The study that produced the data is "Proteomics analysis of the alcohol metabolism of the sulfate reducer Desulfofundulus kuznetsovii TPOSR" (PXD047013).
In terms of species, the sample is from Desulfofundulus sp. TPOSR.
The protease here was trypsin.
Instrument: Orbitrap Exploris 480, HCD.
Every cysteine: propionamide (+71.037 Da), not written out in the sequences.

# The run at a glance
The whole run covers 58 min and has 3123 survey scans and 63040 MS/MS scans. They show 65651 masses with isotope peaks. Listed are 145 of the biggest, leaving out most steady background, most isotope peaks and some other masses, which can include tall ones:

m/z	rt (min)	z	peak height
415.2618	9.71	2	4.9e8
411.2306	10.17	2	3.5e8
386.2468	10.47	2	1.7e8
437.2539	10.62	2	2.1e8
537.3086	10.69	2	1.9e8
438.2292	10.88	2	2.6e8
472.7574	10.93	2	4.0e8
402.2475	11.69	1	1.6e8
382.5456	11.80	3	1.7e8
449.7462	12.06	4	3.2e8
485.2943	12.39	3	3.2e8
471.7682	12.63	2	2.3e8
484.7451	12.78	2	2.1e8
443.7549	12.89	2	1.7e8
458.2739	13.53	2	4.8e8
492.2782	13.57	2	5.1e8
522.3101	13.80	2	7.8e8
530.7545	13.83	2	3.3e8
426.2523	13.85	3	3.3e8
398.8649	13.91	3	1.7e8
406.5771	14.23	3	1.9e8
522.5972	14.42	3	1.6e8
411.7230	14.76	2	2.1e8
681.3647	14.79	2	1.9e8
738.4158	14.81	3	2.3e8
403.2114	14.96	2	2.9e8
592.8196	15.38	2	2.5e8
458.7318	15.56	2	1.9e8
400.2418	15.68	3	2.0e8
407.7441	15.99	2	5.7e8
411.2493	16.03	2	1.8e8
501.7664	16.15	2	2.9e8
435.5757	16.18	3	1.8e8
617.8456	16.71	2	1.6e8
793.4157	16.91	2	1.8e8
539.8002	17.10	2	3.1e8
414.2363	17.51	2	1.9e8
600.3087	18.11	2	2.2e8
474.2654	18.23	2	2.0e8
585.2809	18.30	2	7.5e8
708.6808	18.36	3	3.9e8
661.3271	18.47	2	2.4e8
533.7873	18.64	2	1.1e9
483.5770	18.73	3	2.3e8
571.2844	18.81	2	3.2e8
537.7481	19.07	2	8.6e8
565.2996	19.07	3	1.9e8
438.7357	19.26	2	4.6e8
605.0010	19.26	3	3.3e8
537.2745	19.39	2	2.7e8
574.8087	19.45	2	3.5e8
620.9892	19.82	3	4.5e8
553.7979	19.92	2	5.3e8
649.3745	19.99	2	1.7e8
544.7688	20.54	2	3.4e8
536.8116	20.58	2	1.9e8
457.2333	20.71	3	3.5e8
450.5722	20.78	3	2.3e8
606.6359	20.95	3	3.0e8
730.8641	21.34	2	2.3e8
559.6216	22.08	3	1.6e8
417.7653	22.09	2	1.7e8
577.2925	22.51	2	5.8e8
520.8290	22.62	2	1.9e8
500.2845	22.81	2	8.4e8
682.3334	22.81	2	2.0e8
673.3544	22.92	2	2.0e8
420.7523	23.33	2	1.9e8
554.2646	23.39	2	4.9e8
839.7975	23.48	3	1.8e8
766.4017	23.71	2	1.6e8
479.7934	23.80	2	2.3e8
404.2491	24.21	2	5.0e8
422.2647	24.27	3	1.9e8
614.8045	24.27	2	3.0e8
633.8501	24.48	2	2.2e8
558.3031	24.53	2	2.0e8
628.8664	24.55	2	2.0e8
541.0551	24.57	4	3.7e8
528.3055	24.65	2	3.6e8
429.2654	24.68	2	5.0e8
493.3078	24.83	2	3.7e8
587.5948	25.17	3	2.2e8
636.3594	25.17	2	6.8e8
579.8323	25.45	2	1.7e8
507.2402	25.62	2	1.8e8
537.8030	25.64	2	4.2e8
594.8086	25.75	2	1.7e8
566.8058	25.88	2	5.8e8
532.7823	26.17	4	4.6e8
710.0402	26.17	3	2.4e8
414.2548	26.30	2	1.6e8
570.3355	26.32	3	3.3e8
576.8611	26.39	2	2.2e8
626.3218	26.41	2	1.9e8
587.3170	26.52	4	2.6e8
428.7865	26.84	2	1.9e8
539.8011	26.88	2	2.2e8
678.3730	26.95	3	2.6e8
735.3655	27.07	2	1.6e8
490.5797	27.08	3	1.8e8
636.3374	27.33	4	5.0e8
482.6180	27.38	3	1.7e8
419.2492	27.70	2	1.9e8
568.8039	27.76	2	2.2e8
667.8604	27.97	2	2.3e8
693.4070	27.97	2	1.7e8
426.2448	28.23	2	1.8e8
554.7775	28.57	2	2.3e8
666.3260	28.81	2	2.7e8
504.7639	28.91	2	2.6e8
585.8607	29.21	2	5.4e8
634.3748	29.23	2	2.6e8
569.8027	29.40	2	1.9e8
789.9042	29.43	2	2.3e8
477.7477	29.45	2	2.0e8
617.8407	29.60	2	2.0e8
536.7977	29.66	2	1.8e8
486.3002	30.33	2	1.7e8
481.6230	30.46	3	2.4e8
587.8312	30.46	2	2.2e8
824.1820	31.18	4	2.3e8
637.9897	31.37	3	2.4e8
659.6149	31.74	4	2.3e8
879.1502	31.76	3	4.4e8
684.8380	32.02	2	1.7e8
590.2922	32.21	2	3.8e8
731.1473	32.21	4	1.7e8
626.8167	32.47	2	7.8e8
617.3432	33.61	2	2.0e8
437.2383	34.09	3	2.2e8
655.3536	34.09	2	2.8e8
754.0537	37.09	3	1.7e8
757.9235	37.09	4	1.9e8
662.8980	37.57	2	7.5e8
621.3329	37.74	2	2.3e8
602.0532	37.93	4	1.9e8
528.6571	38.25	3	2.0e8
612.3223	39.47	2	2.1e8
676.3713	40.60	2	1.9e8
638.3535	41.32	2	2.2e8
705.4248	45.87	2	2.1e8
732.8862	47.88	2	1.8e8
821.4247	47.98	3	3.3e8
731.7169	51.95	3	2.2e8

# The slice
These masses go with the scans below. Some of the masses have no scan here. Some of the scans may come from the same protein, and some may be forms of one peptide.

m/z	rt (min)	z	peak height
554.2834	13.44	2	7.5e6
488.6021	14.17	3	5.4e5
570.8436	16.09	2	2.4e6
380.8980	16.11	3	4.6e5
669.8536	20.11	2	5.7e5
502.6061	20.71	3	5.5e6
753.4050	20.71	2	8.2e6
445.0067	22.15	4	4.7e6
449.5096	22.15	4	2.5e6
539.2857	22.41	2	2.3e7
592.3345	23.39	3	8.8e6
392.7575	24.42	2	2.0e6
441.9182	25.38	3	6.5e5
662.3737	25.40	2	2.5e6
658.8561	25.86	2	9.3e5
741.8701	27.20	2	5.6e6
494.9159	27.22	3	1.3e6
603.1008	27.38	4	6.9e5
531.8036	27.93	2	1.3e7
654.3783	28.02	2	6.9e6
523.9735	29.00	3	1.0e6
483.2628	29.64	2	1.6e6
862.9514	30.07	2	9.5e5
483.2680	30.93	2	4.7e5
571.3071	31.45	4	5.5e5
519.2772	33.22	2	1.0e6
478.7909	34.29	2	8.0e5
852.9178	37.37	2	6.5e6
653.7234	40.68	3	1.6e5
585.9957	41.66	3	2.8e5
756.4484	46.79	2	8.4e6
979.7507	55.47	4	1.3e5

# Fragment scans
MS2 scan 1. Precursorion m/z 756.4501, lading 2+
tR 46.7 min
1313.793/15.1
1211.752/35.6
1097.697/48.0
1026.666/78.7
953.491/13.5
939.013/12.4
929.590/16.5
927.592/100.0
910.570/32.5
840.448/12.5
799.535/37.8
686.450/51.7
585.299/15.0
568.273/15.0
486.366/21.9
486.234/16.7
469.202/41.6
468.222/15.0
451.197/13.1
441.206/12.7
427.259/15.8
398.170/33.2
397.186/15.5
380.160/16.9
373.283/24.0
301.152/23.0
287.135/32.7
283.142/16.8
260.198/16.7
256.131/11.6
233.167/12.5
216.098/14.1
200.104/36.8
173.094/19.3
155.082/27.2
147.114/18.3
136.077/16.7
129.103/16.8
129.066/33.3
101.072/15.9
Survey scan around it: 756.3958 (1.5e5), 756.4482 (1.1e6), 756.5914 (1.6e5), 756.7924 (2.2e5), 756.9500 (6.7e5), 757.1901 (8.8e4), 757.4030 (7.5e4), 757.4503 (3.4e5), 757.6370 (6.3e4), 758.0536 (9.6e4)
Assignments:
| m/z | ion |
|---|---|
| 147.114 | y1+ +K |
| 260.198 | y2+ +I |
| 373.283 | y3+ +L |
| 486.366 | y4+ +L |
| 686.450 | y6+ +AE |
| 799.535 | y7+ +I |
| 927.592 | y8+ +Q |
| 1026.666 | y9+ +V |
| 1097.697 | y10+ +A |
| 1211.752 | y11+ +N |
| 129.066 | b2+ +GA |
| 200.104 | b3+ +A |
| 301.152 | b4+ +T |
| 486.234 | b6+ +NA |
| 585.299 | b7+ +V |
| 129.103 | y1-H2O+ |
| 910.570 | y8-NH3+ |
| 283.142 | b4-H2O+ |
| 397.186 | b5-H2O+ |
| 398.170 | b5-NH3+ |
| 468.222 | b6-H2O+ |
| 469.202 | b6-NH3+ |
| 568.273 | b7-NH3+ |
| 101.072 | a2+ |
| 155.082 | internal AT-H2O |
| 173.094 | internal AT |
| 216.098 | internal TN |
| 287.135 | internal ATN |
| 427.259 | internal IAEL |
Candidate: GAATNAVQIAELLIK (prob. 99%)

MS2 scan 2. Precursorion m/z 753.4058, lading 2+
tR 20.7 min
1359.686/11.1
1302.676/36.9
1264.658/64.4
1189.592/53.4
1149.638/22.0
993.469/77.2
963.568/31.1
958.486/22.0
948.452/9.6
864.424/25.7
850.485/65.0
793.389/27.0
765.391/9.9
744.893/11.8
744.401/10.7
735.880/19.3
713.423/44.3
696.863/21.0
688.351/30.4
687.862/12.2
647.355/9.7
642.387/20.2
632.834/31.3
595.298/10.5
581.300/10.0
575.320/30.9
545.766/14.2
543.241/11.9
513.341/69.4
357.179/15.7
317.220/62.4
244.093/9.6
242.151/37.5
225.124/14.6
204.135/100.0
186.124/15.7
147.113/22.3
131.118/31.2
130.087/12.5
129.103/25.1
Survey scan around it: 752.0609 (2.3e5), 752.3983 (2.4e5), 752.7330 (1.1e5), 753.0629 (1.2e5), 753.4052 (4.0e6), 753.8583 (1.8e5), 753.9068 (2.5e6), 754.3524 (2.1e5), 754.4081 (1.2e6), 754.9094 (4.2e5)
Assignments:
| m/z | ion |
|---|---|
| 147.113 | y1+ +K |
| 204.135 | y2+ +G |
| 317.220 | y3+ +L |
| 513.341 | y5+ +PV |
| 642.387 | y6+ +E |
| 713.423 | y7+ +A |
| 850.485 | y8+ +H |
| 963.568 | y9+ +L |
| 1149.638 | y11+ +GE |
| 575.320 | y11++ |
| 1264.658 | y12+ +D |
| 632.834 | y12++ |
| 696.863 | y13++ +Q |
| 242.151 | b2+ +LQ |
| 357.179 | b3+ +D |
| 543.241 | b5+ +GE |
| 793.389 | b7+ +LH |
| 864.424 | b8+ +A |
| 993.469 | b9+ +E |
| 545.766 | b10++ +P |
| 1189.592 | b11+ +V |
| 595.298 | b11++ |
| 1302.676 | b12+ +L |
| 1359.686 | b13+ +G |
| 129.103 | y1-H2O+ |
| 130.087 | y1-NH3+ |
| 186.124 | y2-H2O+ |
| 687.862 | y13-H2O++ |
| 688.351 | y13-NH3++ |
| 225.124 | b2-NH3+ |
| 765.391 | a7+ |
| 744.401 | prec-H2O++ |
| 744.893 | prec-NH3++ |
| 244.093 | internal QD |
Candidate: LQDGELHAEPVLGK (prob. 99%)

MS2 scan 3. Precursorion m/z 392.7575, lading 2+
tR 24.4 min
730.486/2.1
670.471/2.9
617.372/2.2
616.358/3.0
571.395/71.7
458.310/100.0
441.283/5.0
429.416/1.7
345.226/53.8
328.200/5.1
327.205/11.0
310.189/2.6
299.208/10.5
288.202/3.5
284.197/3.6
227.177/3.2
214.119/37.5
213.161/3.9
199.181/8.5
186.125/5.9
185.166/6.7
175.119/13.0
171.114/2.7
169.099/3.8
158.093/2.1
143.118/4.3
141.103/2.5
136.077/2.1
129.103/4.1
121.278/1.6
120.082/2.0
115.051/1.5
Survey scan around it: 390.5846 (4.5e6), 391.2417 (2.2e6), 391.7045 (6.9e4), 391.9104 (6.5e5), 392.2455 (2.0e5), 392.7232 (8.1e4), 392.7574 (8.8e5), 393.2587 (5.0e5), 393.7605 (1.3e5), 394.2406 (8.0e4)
Assignments:
| m/z | ion |
|---|---|
| 175.119 | y1+ +R |
| 288.202 | y2+ +I |
| 345.226 | y3+ +G |
| 458.310 | y4+ +I |
| 571.395 | y5+ +I |
| 115.051 | b2+ +GG |
| 214.119 | b3+ +V |
| 327.205 | b4+ +I |
| 158.093 | y1-NH3+ |
| 328.200 | y3-NH3+ |
| 441.283 | y4-NH3+ |
| 186.125 | a3+ |
| 299.208 | a4+ |
| 143.118 | internal IG-CO |
| 171.114 | internal IG |
| 185.166 | internal VI-CO |
| 199.181 | internal II-CO |
| 213.161 | internal VI |
| 227.177 | internal II |
| 284.197 | internal IIG |
Candidate: GGVIIGIR (prob. 99%)

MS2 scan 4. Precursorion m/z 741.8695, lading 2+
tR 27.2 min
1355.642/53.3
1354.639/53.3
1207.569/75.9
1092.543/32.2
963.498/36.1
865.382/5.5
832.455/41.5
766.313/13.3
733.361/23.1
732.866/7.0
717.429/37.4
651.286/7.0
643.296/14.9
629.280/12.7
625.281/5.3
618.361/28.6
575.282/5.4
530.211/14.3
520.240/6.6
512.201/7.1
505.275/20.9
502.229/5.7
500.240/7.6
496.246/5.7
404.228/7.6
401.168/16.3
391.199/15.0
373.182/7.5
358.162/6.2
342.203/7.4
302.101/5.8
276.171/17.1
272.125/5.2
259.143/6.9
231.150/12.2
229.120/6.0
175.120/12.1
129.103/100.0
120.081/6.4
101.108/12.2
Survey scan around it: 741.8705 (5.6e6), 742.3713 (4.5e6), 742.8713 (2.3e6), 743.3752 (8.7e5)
Assignments:
| m/z | ion |
|---|---|
| 175.120 | y1+ +R |
| 404.228 | y3+ +QT |
| 505.275 | y4+ +T |
| 618.361 | y5+ +L |
| 717.429 | y6+ +V |
| 832.455 | y7+ +D |
| 963.498 | y8+ +M |
| 1092.543 | y9+ +E |
| 1354.639 | y11+ +FD |
| 276.171 | b2+ +KF |
| 391.199 | b3+ +D |
| 520.240 | b4+ +E |
| 651.286 | b5+ +M |
| 766.313 | b6+ +D |
| 865.382 | b7+ +V |
| 1207.569 | b10+ +LTQ |
| 259.143 | b2-NH3+ |
| 502.229 | b4-H2O+ |
| 101.108 | a1+ |
| 732.866 | prec-H2O++ |
| 733.361 | prec-NH3++ |
| 120.081 | immonium F |
| 1355.642 | y11+ isotope |
Candidate: KFDEMDVLTQTR (prob. 99%)

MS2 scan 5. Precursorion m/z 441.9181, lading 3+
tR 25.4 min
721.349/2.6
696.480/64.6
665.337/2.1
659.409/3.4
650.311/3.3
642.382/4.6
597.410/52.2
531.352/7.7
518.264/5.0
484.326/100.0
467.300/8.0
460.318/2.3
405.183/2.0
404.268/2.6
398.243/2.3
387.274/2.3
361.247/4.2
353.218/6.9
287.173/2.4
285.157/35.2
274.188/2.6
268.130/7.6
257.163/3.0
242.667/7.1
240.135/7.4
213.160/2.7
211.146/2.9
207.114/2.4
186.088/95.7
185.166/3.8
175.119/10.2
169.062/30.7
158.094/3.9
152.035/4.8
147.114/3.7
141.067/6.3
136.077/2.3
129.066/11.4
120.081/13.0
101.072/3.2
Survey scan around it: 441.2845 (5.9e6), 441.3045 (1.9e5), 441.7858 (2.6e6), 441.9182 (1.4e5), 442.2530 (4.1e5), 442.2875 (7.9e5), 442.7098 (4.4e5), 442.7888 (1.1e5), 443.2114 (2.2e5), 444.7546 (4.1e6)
Assignments:
| m/z | ion |
|---|---|
| 147.114 | y1+ +K |
| 361.247 | y3+ +TI |
| 460.318 | y4+ +V |
| 531.352 | y5+ +A |
| 659.409 | y6+ +Q |
| 405.183 | b3+ +M(+15.99)KE |
| 518.264 | b4+ +L |
| 665.337 | b5+ +F |
| 642.382 | y6-NH3+ |
| 101.072 | immonium Q |
| 120.081 | immonium F |
Candidate: M(+15.99)KELFQAVTIK (prob. 90%)

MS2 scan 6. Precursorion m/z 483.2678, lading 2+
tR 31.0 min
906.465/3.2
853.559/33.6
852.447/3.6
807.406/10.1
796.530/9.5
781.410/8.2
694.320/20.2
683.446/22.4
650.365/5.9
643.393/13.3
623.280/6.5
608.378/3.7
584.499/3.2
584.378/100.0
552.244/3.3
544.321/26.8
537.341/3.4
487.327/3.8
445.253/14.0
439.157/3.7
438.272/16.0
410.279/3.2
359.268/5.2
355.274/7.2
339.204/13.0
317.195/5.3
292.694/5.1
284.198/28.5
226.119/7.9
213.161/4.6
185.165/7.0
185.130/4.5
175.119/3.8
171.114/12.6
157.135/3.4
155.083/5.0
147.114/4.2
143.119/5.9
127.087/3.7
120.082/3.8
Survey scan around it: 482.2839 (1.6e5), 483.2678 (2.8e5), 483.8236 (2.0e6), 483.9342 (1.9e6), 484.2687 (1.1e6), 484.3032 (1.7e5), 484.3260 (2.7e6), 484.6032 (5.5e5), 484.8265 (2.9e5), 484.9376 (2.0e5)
Assignments:
| m/z | ion |
|---|---|
| 175.119 | y1+ +R |
| 650.365 | y5+ |
| 781.410 | y6+ +M |
| 852.447 | y7+ +A |
| 185.130 | b2+ +LA |
| 157.135 | a2+ |
| 120.082 | immonium F |
Candidate: LAMSIFQR (prob. 90%)
Likely interfering peptide: LGLVPQLVK/2 at m/z 483.82, with y1+ 147.114, b2+ 171.114, b3+ 284.198, y3+ 359.268, y4+ 487.327, y5+ 584.378, b6+ 608.378, y6+ 683.446, y7+ 796.530, y8+ 853.559

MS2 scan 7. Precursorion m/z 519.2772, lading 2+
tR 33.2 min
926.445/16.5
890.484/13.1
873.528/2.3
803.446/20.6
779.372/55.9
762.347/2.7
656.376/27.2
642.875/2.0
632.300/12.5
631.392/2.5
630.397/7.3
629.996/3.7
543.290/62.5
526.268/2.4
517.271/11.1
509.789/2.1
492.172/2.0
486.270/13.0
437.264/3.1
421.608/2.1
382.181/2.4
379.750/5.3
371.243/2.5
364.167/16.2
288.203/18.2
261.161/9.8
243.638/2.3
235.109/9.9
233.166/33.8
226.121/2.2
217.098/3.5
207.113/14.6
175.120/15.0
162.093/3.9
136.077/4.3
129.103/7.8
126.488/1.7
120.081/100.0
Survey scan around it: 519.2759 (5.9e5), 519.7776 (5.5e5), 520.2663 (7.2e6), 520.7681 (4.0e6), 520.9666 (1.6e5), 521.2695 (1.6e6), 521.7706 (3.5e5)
Assignments:
| m/z | ion |
|---|---|
| 175.120 | y1+ +R |
| 486.270 | y4+ +PVD |
| 243.638 | y4++ |
| 543.290 | y5+ +G |
| 656.376 | y6+ +L |
| 803.446 | y7+ +F |
| 890.484 | y8+ +S |
| 235.109 | b2+ +FS |
| 382.181 | b3+ +F |
| 526.268 | y5-NH3+ |
| 217.098 | b2-H2O+ |
| 364.167 | b3-H2O+ |
| 207.113 | a2+ |
| 233.166 | internal FL-CO |
| 261.161 | internal FL |
| 120.081 | immonium F |
Candidate: FSFLGPVDR (prob. 99%)

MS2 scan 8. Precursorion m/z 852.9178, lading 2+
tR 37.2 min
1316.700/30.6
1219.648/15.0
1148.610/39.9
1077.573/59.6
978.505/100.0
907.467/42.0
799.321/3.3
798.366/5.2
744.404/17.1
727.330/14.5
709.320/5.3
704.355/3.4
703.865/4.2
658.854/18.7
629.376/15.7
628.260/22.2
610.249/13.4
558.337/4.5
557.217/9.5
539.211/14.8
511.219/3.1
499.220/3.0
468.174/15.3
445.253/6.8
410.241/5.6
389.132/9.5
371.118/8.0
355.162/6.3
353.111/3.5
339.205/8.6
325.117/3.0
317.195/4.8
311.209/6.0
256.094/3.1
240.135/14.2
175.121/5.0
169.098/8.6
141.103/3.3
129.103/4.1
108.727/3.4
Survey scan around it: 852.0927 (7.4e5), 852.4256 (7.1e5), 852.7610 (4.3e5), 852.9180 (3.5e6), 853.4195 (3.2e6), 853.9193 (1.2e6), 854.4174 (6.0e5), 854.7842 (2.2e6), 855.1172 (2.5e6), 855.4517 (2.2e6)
Assignments:
| m/z | ion |
|---|---|
| 175.121 | y1+ +R |
| 317.195 | y3+ +AA |
| 445.253 | y4+ +Q |
| 558.337 | y5+ +L |
| 629.376 | y6+ +A |
| 744.404 | y7+ +D |
| 907.467 | y8+ +Y |
| 978.505 | y9+ +A |
| 1077.573 | y10+ +V |
| 1148.610 | y11+ +A |
| 1219.648 | y12+ +A |
| 1316.700 | y13+ +P |
| 658.854 | y13++ |
| 389.132 | b4+ |
| 557.217 | b6+ +PA |
| 628.260 | b7+ +A |
| 727.330 | b8+ +V |
| 798.366 | b9+ +A |
| 256.094 | b3-H2O+ |
| 371.118 | b4-H2O+ |
| 468.174 | b5-H2O+ |
| 539.211 | b6-H2O+ |
| 610.249 | b7-H2O+ |
| 709.320 | b8-H2O+ |
| 141.103 | internal PA-CO |
| 169.098 | internal PA |
| 240.135 | internal PAA |
| 339.205 | internal PAAV |
| 355.162 | internal DPAA |
| 410.241 | internal PAAVA |
Candidate: EGSDPAAVAYDALQAAR (prob. 99%)

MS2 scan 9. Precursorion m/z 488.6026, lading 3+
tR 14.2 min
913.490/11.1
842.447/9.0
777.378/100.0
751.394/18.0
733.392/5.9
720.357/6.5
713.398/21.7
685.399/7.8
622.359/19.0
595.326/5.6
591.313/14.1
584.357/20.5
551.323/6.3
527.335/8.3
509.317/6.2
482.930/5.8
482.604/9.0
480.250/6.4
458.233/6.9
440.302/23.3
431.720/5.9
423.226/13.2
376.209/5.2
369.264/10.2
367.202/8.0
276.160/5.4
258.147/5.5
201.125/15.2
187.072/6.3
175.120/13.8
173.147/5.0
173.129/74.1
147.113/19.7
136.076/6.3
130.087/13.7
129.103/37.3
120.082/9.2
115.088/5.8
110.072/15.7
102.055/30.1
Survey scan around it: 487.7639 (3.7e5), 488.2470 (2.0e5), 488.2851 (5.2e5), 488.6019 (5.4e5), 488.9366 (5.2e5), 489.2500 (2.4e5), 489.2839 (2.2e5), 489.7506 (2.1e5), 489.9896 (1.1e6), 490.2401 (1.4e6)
Assignments:
| m/z | ion |
|---|---|
| 147.113 | y1+ +K |
| 276.160 | y2+ +E |
| 423.226 | y3+ +F |
| 551.323 | y4+ +K |
| 622.359 | y5+ +A |
| 751.394 | y6+ +E |
| 376.209 | y6++ |
| 369.264 | b3+ +RVL |
| 440.302 | b4+ +A |
| 527.335 | b5+ +S |
| 584.357 | b6+ +G |
| 713.398 | b7+ +E |
| 842.447 | b8+ +E |
| 913.490 | b9+ +A |
| 129.103 | y1-H2O+ |
| 130.087 | y1-NH3+ |
| 258.147 | y2-H2O+ |
| 733.392 | y6-H2O+ |
| 367.202 | y6-H2O++ |
| 431.720 | y7-H2O++ |
| 509.317 | b5-H2O+ |
| 482.604 | prec-H2O+++ |
| 482.930 | prec-NH3+++ |
| 187.072 | internal GE |
| 102.055 | immonium E |
| 120.082 | immonium F |
Candidate: RVLASGEEAKFEK (prob. 99%)

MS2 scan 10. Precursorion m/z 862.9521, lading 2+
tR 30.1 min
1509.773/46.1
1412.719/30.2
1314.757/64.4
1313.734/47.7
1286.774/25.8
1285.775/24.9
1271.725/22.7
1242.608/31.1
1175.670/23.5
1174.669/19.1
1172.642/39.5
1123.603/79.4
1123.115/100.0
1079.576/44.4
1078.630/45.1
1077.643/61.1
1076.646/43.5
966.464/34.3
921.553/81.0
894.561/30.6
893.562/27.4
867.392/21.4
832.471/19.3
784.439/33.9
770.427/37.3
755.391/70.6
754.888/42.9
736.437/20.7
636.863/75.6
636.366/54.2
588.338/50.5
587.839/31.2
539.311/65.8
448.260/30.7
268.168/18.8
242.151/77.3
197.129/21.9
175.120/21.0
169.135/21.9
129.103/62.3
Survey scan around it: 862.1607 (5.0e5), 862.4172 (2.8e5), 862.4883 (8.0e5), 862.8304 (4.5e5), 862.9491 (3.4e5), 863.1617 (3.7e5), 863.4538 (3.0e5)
Assignments:
| m/z | ion |
|---|---|
| 175.120 | y1+ +R |
| 867.392 | y7+ |
| 966.464 | y8+ +V |
| 1242.608 | y10+ +YL |
| 1412.719 | y12+ +VA |
| 1509.773 | y13+ +P |
| 755.391 | y13++ |
Candidate: SKPVAYLVDAETFER (prob. 90%)

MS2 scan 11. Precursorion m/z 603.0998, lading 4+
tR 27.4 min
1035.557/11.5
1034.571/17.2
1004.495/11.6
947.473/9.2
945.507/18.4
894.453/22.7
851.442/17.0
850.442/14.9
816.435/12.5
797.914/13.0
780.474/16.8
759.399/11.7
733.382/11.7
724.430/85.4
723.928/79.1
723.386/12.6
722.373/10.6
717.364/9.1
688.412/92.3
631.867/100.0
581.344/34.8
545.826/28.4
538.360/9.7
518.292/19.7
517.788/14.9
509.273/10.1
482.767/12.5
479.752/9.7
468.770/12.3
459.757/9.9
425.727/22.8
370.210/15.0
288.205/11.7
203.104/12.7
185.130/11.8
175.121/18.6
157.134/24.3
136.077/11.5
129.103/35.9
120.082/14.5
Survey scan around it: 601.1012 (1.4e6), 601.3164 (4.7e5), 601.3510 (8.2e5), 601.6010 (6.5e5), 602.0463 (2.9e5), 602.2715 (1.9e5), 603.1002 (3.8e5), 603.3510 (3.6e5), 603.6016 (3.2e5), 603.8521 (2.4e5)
Assignments:
| m/z | ion |
|---|---|
| 175.121 | y1+ +R |
| 545.826 | y9++ |
| 581.344 | y10++ +A |
| 631.867 | y11++ +T |
| 688.412 | y12++ +I |
| 723.928 | y13++ +A |
| 780.474 | y14++ +L |
| 850.442 | b7+ |
| 425.727 | b7++ |
| 1034.571 | b9+ +LA |
| 517.788 | b9++ |
| 945.507 | b8-H2O+ |
| 509.273 | b9-NH3++ |
| 157.134 | internal LA-CO |
| 185.130 | internal LA |
| 203.104 | internal TT |
| 136.077 | immonium Y |
| 724.430 | y13++ isotope |
Candidate: KILHDDQLAITATTVRVPVYR (prob. 90%)

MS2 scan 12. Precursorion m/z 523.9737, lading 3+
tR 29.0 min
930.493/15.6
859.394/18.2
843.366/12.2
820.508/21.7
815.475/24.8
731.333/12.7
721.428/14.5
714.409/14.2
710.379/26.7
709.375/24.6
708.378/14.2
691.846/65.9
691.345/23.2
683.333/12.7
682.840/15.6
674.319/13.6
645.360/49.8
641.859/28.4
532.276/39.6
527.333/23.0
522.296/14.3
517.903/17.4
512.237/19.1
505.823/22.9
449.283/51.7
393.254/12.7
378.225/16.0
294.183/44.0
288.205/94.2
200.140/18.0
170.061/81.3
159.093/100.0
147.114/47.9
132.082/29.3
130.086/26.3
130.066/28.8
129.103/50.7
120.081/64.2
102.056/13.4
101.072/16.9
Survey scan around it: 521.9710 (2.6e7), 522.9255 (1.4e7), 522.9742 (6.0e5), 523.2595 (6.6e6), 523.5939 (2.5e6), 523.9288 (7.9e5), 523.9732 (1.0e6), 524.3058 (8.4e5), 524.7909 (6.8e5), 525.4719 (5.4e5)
Assignments:
| m/z | ion |
|---|---|
| 288.205 | y2+ +IR |
| 532.276 | y4+ +ED |
| 645.360 | y5+ +I |
| 930.493 | y8+ +DGL |
| 522.296 | y9++ +L |
| 527.333 | b4+ |
| 378.225 | b6++ +LD |
| 641.859 | b11++ |
| 102.056 | immonium E |
Candidate: RLEKLDGLIEDIR (prob. 99%)

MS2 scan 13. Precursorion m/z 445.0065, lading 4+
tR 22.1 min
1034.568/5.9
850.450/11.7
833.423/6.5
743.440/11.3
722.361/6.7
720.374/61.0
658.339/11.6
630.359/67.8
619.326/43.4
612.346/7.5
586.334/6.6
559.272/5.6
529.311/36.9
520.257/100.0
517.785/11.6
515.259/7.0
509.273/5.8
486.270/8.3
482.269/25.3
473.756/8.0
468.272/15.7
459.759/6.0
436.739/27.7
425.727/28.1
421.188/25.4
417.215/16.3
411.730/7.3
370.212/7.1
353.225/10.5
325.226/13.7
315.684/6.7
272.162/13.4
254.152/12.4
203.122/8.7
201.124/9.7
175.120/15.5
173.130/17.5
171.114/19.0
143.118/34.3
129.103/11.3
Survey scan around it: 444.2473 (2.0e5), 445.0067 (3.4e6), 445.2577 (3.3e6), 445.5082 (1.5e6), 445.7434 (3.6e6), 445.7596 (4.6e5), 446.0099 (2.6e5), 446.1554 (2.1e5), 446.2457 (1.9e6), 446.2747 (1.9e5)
Assignments:
| m/z | ion |
|---|---|
| 175.120 | y1+ +R |
| 529.311 | y5+ |
| 630.359 | y6+ +T |
| 315.684 | y6++ |
| 743.440 | y7+ +I |
| 203.122 | b5+++ |
| 850.450 | b7+ +DQ |
| 425.727 | b7++ |
| 482.269 | b8++ +L |
| 1034.568 | b9+ +A |
| 517.785 | b9++ |
| 612.346 | y6-H2O+ |
| 833.423 | b7-NH3+ |
| 417.215 | b7-NH3++ |
| 473.756 | b8-NH3++ |
| 509.273 | b9-NH3++ |
Candidate: KILHDDQLAITAT(-18.01)TVR (prob. 20%); KILHDDQLAITATT(-18.01)VR (prob. 20%); something else (prob. 60%)
The peaks do not settle the modification site.

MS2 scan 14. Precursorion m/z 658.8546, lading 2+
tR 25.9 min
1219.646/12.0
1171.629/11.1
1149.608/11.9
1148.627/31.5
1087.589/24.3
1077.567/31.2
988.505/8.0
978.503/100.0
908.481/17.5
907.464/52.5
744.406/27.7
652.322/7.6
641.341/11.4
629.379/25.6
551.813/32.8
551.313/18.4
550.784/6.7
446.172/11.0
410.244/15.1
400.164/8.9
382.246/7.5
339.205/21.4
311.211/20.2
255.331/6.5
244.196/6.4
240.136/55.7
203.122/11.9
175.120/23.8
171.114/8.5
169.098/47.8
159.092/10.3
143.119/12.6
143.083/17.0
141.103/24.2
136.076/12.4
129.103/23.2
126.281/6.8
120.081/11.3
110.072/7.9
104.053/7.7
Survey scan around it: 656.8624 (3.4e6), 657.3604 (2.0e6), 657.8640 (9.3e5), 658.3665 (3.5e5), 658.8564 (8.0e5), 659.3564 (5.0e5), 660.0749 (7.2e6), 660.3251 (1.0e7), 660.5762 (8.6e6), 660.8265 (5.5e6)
Compared with scan 8, the neutral mass is about 388.13 Da lighter. Shared peaks include scan 8's y1+, y6+, y7+, y8+, y9+, y10+, y11+ and y12+. Shifted by that mass: scan 8's b7+ to 240.136 (b3+ here), b8+ to 339.205 (b4+ here), b9+ to 410.244 (b5+ here).
Assignments:
| m/z | ion |
|---|---|
| 175.120 | y1+ +R |
| 629.379 | y6+ |
| 744.406 | y7+ +D |
| 907.464 | y8+ +Y |
| 978.503 | y9+ +A |
| 1077.567 | y10+ +V |
| 1148.627 | y11+ +A |
| 1219.646 | y12+ +A |
| 169.098 | b2+ +PA |
| 240.136 | b3+ +A |
| 339.205 | b4+ +V |
| 410.244 | b5+ +A |
| 141.103 | a2+ |
| 311.211 | a4+ |
| 382.246 | a5+ |
| 143.083 | internal AA |
| 143.119 | internal AV-CO |
| 171.114 | internal AV |
| 136.076 | immonium Y |
Candidate: PAAVAYDALQAAR (prob. 99%)

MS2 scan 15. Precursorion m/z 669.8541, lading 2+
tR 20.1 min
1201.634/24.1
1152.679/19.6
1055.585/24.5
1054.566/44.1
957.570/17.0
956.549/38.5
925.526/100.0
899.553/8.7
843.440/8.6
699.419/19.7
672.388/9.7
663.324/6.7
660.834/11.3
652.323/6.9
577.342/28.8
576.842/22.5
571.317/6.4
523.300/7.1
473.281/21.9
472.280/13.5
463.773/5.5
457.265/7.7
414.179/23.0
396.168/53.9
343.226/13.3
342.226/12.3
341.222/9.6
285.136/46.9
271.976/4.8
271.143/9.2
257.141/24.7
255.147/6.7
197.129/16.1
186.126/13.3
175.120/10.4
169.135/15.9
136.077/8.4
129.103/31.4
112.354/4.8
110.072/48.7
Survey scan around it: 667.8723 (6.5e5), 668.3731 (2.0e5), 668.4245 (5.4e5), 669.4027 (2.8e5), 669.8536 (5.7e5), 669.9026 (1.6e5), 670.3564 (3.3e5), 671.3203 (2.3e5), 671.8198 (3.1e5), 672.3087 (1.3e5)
Assignments:
| m/z | ion |
|---|---|
| 175.120 | y1+ +R |
| 672.388 | y6+ |
| 925.526 | y9+ +PGV |
| 1054.566 | y10+ +E |
| 1201.634 | y11+ +F |
| 285.136 | b2+ +HF |
| 414.179 | b3+ +E |
| 396.168 | b3-H2O+ |
| 257.141 | a2+ |
| 271.143 | internal AQA |
| 341.222 | internal GVLA |
| 110.072 | immonium H |
Candidate: HFEPGVLAQANR (prob. 90%)

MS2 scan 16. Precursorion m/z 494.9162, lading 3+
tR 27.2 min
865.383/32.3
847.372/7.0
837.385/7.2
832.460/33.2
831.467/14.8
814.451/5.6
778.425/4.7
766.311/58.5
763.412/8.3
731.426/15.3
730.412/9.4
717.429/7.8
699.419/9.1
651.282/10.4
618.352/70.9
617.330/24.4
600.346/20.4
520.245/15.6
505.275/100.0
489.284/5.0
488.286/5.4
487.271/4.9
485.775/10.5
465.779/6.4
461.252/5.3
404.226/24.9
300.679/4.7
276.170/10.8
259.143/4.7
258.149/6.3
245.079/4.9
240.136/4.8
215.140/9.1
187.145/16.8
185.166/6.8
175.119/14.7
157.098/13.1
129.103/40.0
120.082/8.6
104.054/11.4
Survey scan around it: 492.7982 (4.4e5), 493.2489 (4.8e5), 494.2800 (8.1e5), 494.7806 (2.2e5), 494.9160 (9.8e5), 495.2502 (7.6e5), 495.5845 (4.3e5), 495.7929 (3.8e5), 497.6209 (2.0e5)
The same neutral mass as scan 4, in a different charge state and at about the same time. The peaks in common include scan 4's b6+, b7+, y1+, y3+, y4+, y5+, y6+ and y7+.
Assignments:
| m/z | ion |
|---|---|
| 175.119 | y1+ +R |
| 404.226 | y3+ +QT |
| 505.275 | y4+ +T |
| 618.352 | y5+ +L |
| 717.429 | y6+ +V |
| 832.460 | y7+ +D |
| 276.170 | b2+ +KF |
| 520.245 | b4+ +DE |
| 651.282 | b5+ +M |
| 766.311 | b6+ +D |
| 865.383 | b7+ +V |
| 487.271 | y4-H2O+ |
| 600.346 | y5-H2O+ |
| 300.679 | y5-H2O++ |
| 699.419 | y6-H2O+ |
| 814.451 | y7-H2O+ |
| 259.143 | b2-NH3+ |
| 847.372 | b7-H2O+ |
| 837.385 | a7+ |
| 187.145 | internal LT-CO |
| 215.140 | internal LT |
| 245.079 | internal DE |
| 104.054 | immonium M |
| 120.082 | immonium F |
Candidate: KFDEMDVLTQTR (prob. 99%)
Likely interfering peptide: GVTLEELAR/2 at m/z 494.28, with b2+ 157.098, b3+ 258.149, y4+ 488.286, y5+ 617.330, y6+ 730.412

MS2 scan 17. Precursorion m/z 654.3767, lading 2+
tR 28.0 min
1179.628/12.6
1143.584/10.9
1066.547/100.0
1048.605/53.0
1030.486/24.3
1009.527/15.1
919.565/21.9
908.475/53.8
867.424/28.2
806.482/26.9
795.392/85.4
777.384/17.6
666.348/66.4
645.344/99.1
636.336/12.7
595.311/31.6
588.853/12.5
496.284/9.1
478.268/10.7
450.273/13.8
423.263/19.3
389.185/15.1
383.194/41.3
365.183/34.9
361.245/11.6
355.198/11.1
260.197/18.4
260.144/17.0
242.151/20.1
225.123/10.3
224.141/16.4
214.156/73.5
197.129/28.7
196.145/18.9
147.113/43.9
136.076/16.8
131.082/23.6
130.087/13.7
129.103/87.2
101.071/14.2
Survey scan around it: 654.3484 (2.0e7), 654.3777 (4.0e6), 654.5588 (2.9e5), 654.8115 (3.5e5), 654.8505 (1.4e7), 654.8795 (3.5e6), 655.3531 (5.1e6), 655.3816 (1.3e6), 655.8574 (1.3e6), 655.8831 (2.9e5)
Against scan 5, the neutral mass is about 15.99 Da lighter. Shared peaks include scan 5's y1+ and y3+. Shifted by that mass: scan 5's b3+ to 389.185.
Assignments:
| m/z | ion |
|---|---|
| 147.113 | y1+ +K |
| 260.197 | y2+ +I |
| 361.245 | y3+ +T |
| 806.482 | y7+ |
| 919.565 | y8+ +L |
| 1048.605 | y9+ +E |
| 588.853 | y10++ +K |
| 260.144 | b2+ +MK |
| 389.185 | b3+ +E |
| 129.103 | y1-H2O+ |
| 130.087 | y1-NH3+ |
| 101.071 | immonium Q |
Candidate: MKELFQAVTIK (prob. 99%)
Likely interfering peptide: QLGTLEAGDYIK/2 at m/z 654.35, with b2+ 242.151, y3+ 423.263, y5+ 595.311, y6+ 666.348, y7+ 795.392, y8+ 908.475, y9+ 1009.527, y10+ 1066.547, y11+ 1179.628

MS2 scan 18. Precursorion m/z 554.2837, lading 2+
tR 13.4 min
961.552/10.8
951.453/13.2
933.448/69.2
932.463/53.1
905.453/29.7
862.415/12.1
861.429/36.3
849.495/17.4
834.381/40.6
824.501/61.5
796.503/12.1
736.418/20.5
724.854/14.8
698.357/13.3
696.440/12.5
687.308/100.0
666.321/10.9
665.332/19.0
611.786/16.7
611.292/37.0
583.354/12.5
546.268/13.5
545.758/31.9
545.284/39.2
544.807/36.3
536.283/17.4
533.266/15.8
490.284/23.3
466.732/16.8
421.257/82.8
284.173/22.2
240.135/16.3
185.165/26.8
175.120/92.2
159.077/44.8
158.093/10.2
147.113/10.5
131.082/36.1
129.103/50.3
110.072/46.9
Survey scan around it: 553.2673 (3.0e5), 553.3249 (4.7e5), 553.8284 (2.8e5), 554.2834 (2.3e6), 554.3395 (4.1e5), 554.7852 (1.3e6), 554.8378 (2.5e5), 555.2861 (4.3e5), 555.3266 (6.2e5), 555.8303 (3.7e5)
Assignments:
| m/z | ion |
|---|---|
| 175.120 | y1+ +R |
| 421.257 | y3+ +FV |
| 536.283 | y4+ +D |
| 665.332 | y5+ +E |
| 159.077 | b2+ +SA |
| 687.308 | b7+ |
| 834.381 | b8+ +F |
| 933.448 | b9+ +V |
| 158.093 | y1-NH3+ |
| 861.429 | y7-NH3+ |
| 932.463 | y8-NH3+ |
| 466.732 | y8-NH3++ |
| 131.082 | a2+ |
| 905.453 | a9+ |
| 545.284 | prec-H2O++ |
Candidate: SAAGREDFVR (prob. 99%)

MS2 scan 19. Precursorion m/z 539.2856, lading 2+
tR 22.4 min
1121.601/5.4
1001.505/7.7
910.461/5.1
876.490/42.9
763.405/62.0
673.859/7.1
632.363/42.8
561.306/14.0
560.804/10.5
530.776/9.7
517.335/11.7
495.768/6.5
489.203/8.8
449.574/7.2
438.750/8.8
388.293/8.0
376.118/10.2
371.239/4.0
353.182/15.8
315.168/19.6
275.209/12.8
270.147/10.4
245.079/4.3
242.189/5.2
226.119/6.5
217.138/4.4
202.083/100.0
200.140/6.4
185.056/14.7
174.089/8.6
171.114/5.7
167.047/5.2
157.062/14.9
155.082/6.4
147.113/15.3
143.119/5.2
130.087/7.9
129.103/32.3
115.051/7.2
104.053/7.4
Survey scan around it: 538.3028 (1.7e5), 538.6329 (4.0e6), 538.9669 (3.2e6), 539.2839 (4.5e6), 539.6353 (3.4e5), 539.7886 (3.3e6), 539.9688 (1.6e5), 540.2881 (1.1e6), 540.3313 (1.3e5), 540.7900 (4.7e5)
Assignments:
| m/z | ion |
|---|---|
| 147.113 | y1+ +K |
| 275.209 | y2+ +K |
| 388.293 | y3+ +L |
| 517.335 | y4+ +E |
| 632.363 | y5+ +D |
| 763.405 | y6+ +M |
| 876.490 | y7+ +L |
| 438.750 | y7++ |
| 495.768 | y8++ +N |
| 202.083 | b2+ +SN |
| 315.168 | b3+ +L |
| 129.103 | y1-H2O+ |
| 130.087 | y1-NH3+ |
| 185.056 | b2-NH3+ |
| 174.089 | a2+ |
| 530.776 | prec-NH3++ |
| 242.189 | internal LK |
| 245.079 | internal DE |
| 376.118 | internal MDE |
| 489.203 | internal LMDE |
| 104.053 | immonium M |
Candidate: SNLMDELKK (prob. 99%)

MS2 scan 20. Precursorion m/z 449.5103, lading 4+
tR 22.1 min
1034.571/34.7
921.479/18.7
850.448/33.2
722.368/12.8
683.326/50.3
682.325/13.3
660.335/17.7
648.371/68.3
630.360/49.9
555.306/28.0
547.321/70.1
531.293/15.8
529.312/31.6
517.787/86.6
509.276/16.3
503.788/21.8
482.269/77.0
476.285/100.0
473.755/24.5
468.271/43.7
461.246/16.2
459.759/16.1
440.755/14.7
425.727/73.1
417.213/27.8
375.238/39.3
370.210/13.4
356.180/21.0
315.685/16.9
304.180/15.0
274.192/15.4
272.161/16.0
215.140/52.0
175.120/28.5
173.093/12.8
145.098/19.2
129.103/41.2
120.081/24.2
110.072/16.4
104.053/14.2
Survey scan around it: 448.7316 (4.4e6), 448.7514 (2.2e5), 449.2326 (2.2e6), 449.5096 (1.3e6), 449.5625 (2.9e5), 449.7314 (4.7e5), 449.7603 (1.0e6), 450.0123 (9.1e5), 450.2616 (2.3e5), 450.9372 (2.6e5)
Relative to scan 11, this peptide measures about 614.36 Da lighter. The peaks in common include scan 11's b7+, b7++, b9+, b9++ and y1+.
Assignments:
| m/z | ion |
|---|---|
| 175.120 | y1+ +R |
| 274.192 | y2+ +V |
| 375.238 | y3+ +T |
| 476.285 | y4+ +T |
| 547.321 | y5+ +A |
| 648.371 | y6+ +T |
| 304.180 | b5++ |
| 850.448 | b7+ +DQ |
| 425.727 | b7++ |
| 482.269 | b8++ +L |
| 1034.571 | b9+ +A |
| 517.787 | b9++ |
| 529.312 | y5-H2O+ |
| 630.360 | y6-H2O+ |
| 315.685 | y6-H2O++ |
| 417.213 | b7-NH3++ |
| 473.755 | b8-NH3++ |
| 509.276 | b9-NH3++ |
| 145.098 | internal TA-CO |
| 173.093 | internal TA |
| 215.140 | internal IT |
| 110.072 | immonium H |
Candidate: KILHDDQLAITATTVR (prob. 99%)

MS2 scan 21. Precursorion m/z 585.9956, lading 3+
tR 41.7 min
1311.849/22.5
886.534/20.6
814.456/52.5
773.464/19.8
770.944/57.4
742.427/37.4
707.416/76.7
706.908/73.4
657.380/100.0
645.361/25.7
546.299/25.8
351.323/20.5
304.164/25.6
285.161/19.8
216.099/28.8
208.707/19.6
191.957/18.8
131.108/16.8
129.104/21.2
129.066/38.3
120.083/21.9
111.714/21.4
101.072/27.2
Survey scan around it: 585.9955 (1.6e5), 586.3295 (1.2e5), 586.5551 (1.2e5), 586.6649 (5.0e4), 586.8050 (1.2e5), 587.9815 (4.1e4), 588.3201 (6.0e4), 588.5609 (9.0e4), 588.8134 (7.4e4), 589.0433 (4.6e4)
Assignments:
| m/z | ion |
|---|---|
| 304.164 | y2+ +ER |
| 546.299 | y4+ +LE |
| 645.361 | y5+ +V |
| 773.464 | y6+ +K |
| 886.534 | y7+ +L |
| 657.380 | y11++ |
| 706.908 | y12++ +V |
| 742.427 | y13++ +A |
| 770.944 | y14++ +G |
| 814.456 | y15++ +S |
| 129.066 | b2+ +GA |
| 216.099 | b3+ +S |
| 101.072 | a2+ |
| 707.416 | y12++ isotope |
Candidate: GASGAVGQEILKVLEER (prob. 99%)

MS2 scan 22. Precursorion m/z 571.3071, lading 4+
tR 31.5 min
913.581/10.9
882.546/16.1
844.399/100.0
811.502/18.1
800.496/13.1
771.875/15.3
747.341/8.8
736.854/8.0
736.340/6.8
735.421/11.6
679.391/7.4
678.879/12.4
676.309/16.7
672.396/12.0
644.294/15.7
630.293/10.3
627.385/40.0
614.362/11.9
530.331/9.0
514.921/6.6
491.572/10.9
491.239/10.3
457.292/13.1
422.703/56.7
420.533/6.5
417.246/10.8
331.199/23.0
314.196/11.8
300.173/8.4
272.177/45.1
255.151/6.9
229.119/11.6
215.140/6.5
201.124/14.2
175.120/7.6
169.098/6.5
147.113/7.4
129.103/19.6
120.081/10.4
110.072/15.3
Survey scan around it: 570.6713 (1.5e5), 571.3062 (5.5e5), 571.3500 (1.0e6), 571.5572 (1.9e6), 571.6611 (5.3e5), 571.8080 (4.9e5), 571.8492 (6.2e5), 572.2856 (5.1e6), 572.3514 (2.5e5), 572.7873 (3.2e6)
Assignments: nothing assigned
Candidate: unassigned

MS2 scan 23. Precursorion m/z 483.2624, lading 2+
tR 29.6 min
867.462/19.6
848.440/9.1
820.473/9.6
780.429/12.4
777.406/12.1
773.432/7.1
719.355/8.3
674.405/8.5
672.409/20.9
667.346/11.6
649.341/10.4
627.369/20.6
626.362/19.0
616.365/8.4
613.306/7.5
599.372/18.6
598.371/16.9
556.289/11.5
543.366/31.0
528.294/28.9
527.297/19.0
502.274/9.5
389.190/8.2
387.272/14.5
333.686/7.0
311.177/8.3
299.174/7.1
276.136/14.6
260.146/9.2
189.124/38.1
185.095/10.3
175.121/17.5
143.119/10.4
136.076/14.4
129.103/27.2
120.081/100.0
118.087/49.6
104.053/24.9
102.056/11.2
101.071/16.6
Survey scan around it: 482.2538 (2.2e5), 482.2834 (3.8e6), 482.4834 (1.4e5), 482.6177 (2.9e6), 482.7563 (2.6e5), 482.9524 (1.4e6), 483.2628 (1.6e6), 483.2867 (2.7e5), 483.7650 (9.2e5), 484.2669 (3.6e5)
Assignments:
| m/z | ion |
|---|---|
| 118.087 | y1+ +V |
| 189.124 | y2+ +A |
| 260.146 | b2+ +MK |
| 389.190 | b3+ +E |
| 502.274 | b4+ +L |
| 649.341 | b5+ +F |
| 777.406 | b6+ +Q |
| 848.440 | b7+ +A |
| 299.174 | y3-H2O+ |
| 101.071 | immonium Q |
| 102.056 | immonium E |
| 104.053 | immonium M |
| 120.081 | immonium F |
Candidate: MKELFQAV (prob. 99%)

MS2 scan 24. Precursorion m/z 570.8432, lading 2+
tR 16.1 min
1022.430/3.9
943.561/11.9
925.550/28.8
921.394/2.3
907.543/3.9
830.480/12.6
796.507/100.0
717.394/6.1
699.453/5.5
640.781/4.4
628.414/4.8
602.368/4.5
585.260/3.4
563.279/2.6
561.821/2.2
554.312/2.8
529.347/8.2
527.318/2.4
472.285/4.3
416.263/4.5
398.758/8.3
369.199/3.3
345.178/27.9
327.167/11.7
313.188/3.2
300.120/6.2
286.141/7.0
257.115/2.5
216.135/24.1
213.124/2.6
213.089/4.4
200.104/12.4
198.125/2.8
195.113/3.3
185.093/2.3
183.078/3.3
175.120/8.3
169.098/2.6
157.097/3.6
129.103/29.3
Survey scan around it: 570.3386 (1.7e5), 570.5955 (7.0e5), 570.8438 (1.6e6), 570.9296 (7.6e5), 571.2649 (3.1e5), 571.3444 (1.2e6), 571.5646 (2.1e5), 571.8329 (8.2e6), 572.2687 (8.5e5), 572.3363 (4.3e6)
Assignments:
| m/z | ion |
|---|---|
| 175.120 | y1+ +R |
| 416.263 | y3+ +LQ |
| 529.347 | y4+ +I |
| 628.414 | y5+ +V |
| 699.453 | y6+ +A |
| 796.507 | y7+ +P |
| 398.758 | y7++ |
| 925.550 | y8+ +E |
| 216.135 | b2+ +SK |
| 345.178 | b3+ +E |
| 907.543 | y8-H2O+ |
| 198.125 | b2-H2O+ |
| 327.167 | b3-H2O+ |
| 169.098 | internal PA |
Candidate: SKEPAVILQR (prob. 99%)
Likely interfering peptide: AQILDKEGIR/2 at m/z 571.84, with b2+ 200.104, b3+ 313.188, y5+ 602.368, y6+ 717.394, y7+ 830.480, y8+ 943.561

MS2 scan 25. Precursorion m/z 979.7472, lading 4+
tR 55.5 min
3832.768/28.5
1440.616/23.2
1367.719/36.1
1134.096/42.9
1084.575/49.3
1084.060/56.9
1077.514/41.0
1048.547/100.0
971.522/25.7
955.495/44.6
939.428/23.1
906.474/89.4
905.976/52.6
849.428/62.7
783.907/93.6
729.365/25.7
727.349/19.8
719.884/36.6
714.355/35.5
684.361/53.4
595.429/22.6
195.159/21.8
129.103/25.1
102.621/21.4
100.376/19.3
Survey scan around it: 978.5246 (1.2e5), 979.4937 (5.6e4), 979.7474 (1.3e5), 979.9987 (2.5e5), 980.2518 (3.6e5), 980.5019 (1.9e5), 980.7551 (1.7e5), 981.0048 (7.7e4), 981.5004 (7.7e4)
Assignments:
| m/z | ion |
|---|---|
| 714.355 | y6+ |
| 1084.575 | y9+ +ELK |
| 1367.719 | y12+ +PEG |
| 684.361 | y12++ |
| 719.884 | y13++ +A |
| 783.907 | y15++ +GA |
| 849.428 | y16++ +M |
| 905.976 | y17++ +L |
| 955.495 | y18++ +V |
| 1048.547 | y20++ +GE |
| 1084.060 | y21++ +A |
| 1077.514 | b11+ |
| 906.474 | y17++ isotope |
Candidate: AKDTFGASEGLPAYLEVAGEVLMGAAPEGELKPGQAWR (prob. 90%)

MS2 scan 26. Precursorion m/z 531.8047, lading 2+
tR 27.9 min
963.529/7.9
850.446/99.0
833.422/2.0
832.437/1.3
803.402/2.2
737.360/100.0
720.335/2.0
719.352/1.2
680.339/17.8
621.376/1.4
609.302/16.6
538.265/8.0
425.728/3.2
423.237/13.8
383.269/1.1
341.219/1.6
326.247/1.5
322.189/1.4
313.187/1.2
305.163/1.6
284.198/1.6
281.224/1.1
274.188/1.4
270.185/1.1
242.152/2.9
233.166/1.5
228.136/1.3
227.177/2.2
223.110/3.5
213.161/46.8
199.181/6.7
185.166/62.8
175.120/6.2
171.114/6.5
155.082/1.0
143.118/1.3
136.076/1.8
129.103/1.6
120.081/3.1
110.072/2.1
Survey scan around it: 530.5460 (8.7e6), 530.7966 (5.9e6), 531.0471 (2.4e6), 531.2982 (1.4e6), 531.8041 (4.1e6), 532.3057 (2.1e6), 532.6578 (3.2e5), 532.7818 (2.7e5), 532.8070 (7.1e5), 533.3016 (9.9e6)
Assignments:
| m/z | ion |
|---|---|
| 175.120 | y1+ +R |
| 322.189 | y2+ +F |
| 423.237 | y3+ +T |
| 538.265 | y4+ +D |
| 609.302 | y5+ +A |
| 680.339 | y6+ +A |
| 737.360 | y7+ +G |
| 850.446 | y8+ +L |
| 425.728 | y8++ |
| 963.529 | y9+ +I |
| 213.161 | b2+ +VI |
| 326.247 | b3+ +L |
| 383.269 | b4+ +G |
| 305.163 | y2-NH3+ |
| 719.352 | y7-H2O+ |
| 720.335 | y7-NH3+ |
| 832.437 | y8-H2O+ |
| 833.422 | y8-NH3+ |
| 185.166 | a2+ |
| 143.118 | internal LG-CO |
| 171.114 | internal LG |
| 199.181 | internal IL-CO |
| 227.177 | internal IL |
| 242.152 | internal LGA |
| 284.198 | internal ILG |
| 313.187 | internal LGAA |
| 120.081 | immonium F |
Candidate: VILGAADTFR (prob. 99%)

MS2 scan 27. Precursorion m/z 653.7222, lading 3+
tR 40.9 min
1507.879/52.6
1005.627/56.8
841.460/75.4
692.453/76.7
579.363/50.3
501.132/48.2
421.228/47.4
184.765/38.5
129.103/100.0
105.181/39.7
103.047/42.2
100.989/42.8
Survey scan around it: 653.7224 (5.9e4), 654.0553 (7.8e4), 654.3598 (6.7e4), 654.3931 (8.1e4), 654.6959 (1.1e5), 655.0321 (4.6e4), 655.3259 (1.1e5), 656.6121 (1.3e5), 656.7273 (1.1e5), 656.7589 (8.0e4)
Assignments:
| m/z | ion |
|---|---|
| 579.363 | y4+ |
| 692.453 | y5+ +L |
| 1005.627 | y8+ +AEL |
| 841.460 | b9+ |
| 421.228 | b9++ |
Candidate: KGAATNAVQIAELLIKYR (prob. 60%); something else (prob. 40%)

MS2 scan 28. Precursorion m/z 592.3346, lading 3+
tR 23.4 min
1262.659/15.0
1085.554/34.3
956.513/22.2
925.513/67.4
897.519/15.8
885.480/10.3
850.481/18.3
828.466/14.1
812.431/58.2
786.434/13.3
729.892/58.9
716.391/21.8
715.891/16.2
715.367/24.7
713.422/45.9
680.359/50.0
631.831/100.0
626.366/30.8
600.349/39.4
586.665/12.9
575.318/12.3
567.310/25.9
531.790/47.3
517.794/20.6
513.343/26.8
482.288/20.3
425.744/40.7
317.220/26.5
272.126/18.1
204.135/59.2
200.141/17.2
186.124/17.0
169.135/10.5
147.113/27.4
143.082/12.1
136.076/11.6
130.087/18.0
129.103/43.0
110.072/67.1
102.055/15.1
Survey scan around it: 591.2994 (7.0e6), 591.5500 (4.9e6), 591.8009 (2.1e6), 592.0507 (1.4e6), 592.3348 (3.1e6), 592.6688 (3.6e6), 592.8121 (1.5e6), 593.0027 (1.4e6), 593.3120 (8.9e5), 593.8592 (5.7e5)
Relative to scan 2, the neutral mass is about 269.18 Da heavier. The peaks in common include that scan's y1+, y2+, y3+, y5+, y7+, y8+ and y11++. Shifted by that mass, divided by the ion's charge: scan 2's b3+ to 626.366 (b5+ here), b5+ to 812.431 (b7+ here), b9+ to 1262.659 (b11+ here), b10++ to 680.359 (b12++ here), b11++ to 729.892 (b13++ here).
Assignments:
| m/z | ion |
|---|---|
| 147.113 | y1+ +K |
| 204.135 | y2+ +G |
| 317.220 | y3+ +L |
| 513.343 | y5+ +PV |
| 713.422 | y7+ +AE |
| 850.481 | y8+ +H |
| 425.744 | y8++ |
| 482.288 | y9++ +L |
| 575.318 | y11++ +GE |
| 626.366 | b5+ |
| 812.431 | b7+ +GE |
| 925.513 | b8+ +L |
| 531.790 | b9++ +H |
| 567.310 | b10++ +A |
| 1262.659 | b11+ +E |
| 631.831 | b11++ |
| 680.359 | b12++ +P |
| 729.892 | b13++ +V |
| 786.434 | b14++ +L |
| 129.103 | y1-H2O+ |
| 130.087 | y1-NH3+ |
| 186.124 | y2-H2O+ |
| 897.519 | a8+ |
| 586.665 | prec-NH3+++ |
| 102.055 | immonium E |
| 110.072 | immonium H |
Candidate: LRLQDGELHAEPVLGK (prob. 99%)

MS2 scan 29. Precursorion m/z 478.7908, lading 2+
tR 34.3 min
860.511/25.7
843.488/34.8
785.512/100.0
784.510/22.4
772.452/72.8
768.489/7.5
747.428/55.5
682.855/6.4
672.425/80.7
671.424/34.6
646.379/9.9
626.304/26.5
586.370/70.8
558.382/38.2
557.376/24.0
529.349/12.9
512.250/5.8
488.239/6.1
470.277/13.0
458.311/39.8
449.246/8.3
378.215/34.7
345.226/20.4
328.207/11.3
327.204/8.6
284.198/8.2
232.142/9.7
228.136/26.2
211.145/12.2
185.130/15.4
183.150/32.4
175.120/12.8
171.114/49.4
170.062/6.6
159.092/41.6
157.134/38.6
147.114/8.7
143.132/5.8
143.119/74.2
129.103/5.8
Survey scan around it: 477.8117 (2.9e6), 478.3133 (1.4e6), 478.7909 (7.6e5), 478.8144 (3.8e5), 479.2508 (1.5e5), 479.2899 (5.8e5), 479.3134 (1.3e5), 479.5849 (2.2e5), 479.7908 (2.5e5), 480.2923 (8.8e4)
Assignments:
| m/z | ion |
|---|---|
| 175.120 | y1+ +R |
| 529.349 | y4+ +QIL |
| 586.370 | y5+ +G |
| 772.452 | y6+ +W |
| 843.488 | y7+ +A |
| 185.130 | b2+ +LA |
| 378.215 | y6-NH3++ |
| 157.134 | a2+ |
| 470.277 | prec-NH3++ |
| 159.092 | immonium W |
Candidate: LAWGQILR (prob. 99%)

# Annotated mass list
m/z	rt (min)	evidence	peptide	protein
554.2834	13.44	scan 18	SAAGREDFVR	Molybdopterin molybdenumtransferase (A0A1M6E9V3)
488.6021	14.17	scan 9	RVLASGEEAKFEK	DUF3883 domain-containing protein (A0A6N7ISX4)
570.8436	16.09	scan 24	SKEPAVILQR	Antitoxin (A0A1M6MNP8)
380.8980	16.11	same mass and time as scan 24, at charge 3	SKEPAVILQR	Antitoxin (A0A1M6MNP8)
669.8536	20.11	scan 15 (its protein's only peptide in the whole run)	HFEPGVLAQANR	Mg-protoporphyrin IX chelatase (A0A1M6EGB9) (rests on one peptide)
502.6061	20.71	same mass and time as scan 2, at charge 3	LQDGELHAEPVLGK	Molybdopterin molybdenumtransferase (A0A1M6E9V3)
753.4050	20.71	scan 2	LQDGELHAEPVLGK	Molybdopterin molybdenumtransferase (A0A1M6E9V3)
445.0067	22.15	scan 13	KILHDDQLAITAT(-18.01)TVR (only a guess)	asd, if the peptide is right
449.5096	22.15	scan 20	KILHDDQLAITATTVR	asd
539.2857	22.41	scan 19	SNLMDELKK	ftsY
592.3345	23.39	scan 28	LRLQDGELHAEPVLGK	Molybdopterin molybdenumtransferase (A0A1M6E9V3)
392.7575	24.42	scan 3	GGVIIGIR	a variant or close relative of ftsY
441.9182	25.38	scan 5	M(+15.99)KELFQAVTIK	Molybdopterin molybdenumtransferase (A0A1M6E9V3)
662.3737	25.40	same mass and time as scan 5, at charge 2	M(+15.99)KELFQAVTIK	Molybdopterin molybdenumtransferase (A0A1M6E9V3)
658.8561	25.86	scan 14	PAAVAYDALQAAR	ftsY
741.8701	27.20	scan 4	KFDEMDVLTQTR	Antitoxin (A0A1M6MNP8)
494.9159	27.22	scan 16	KFDEMDVLTQTR	Antitoxin (A0A1M6MNP8)
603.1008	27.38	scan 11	KILHDDQLAITATTVRVPVYR	asd
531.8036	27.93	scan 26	VILGAADTFR	ftsY
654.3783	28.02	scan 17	MKELFQAVTIK	Molybdopterin molybdenumtransferase (A0A1M6E9V3)
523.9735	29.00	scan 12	RLEKLDGLIEDIR	DUF3883 domain-containing protein (A0A6N7ISX4)
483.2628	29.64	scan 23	MKELFQAV	Molybdopterin molybdenumtransferase (A0A1M6E9V3)
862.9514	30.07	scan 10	SKPVAYLVDAETFER	Antitoxin (A0A1M6MNP8)
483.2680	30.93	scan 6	LAMSIFQR	DUF3883 domain-containing protein (A0A6N7ISX4)
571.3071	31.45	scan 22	unassigned	-
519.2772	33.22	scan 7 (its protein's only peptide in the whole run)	FSFLGPVDR	CvpA family protein (A0A6N7IU83) (rests on one peptide)
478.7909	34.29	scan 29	LAWGQILR	DUF3883 domain-containing protein (A0A6N7ISX4)
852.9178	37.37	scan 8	EGSDPAAVAYDALQAAR	ftsY
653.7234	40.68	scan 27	KGAATNAVQIAELLIKYR (uncertain)	asd, if the peptide is right
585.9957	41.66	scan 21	GASGAVGQEILKVLEER	asd
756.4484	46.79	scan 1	GAATNAVQIAELLIK	asd
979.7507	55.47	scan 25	AKDTFGASEGLPAYLEVAGEVLMGAAPEGELKPGQAWR	a variant or close relative of Molybdopterin molybdenumtransferase (A0A1M6E9V3)

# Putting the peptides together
- Scans 1, 11, 20 and 21: 4 peptides of Aspartate-semialdehyde dehydrogenase (asd, A0A1M6B6U7, Desulfofundulus thermosubterraneus). These scans cover residues 8-24, 217-237 and 316-330 of its 338 residues. Scans 13 and 27 may belong here too.
- Scans 2, 5, 17, 18, 23, 25 and 28: 6 peptides of Molybdopterin molybdenumtransferase (SAMN02745219_01156, A0A1M6E9V3, Desulfofundulus thermosubterraneus) or of its close relatives.
- Scans 3, 8, 14, 19 and 26: 5 peptides of Signal recognition particle receptor FtsY (ftsY, A0A1M6EKG7, Desulfofundulus thermosubterraneus) or of its close relatives.
- Scans 4, 10, 16 and 24: 3 peptides of Antitoxin (SAMN02745219_03488, A0A1M6MNP8, Desulfofundulus thermosubterraneus). These scans cover residues 23-47 and 50-61 of its 100 residues.
- Scans 6, 9, 12 and 29: 4 peptides of DUF3883 domain-containing protein (GFC01_12355, A0A6N7ISX4, Desulfofundulus thermobenzoicus). These scans cover residues 50-57, 420-427, 443-455 and 530-542 of its 1207 residues.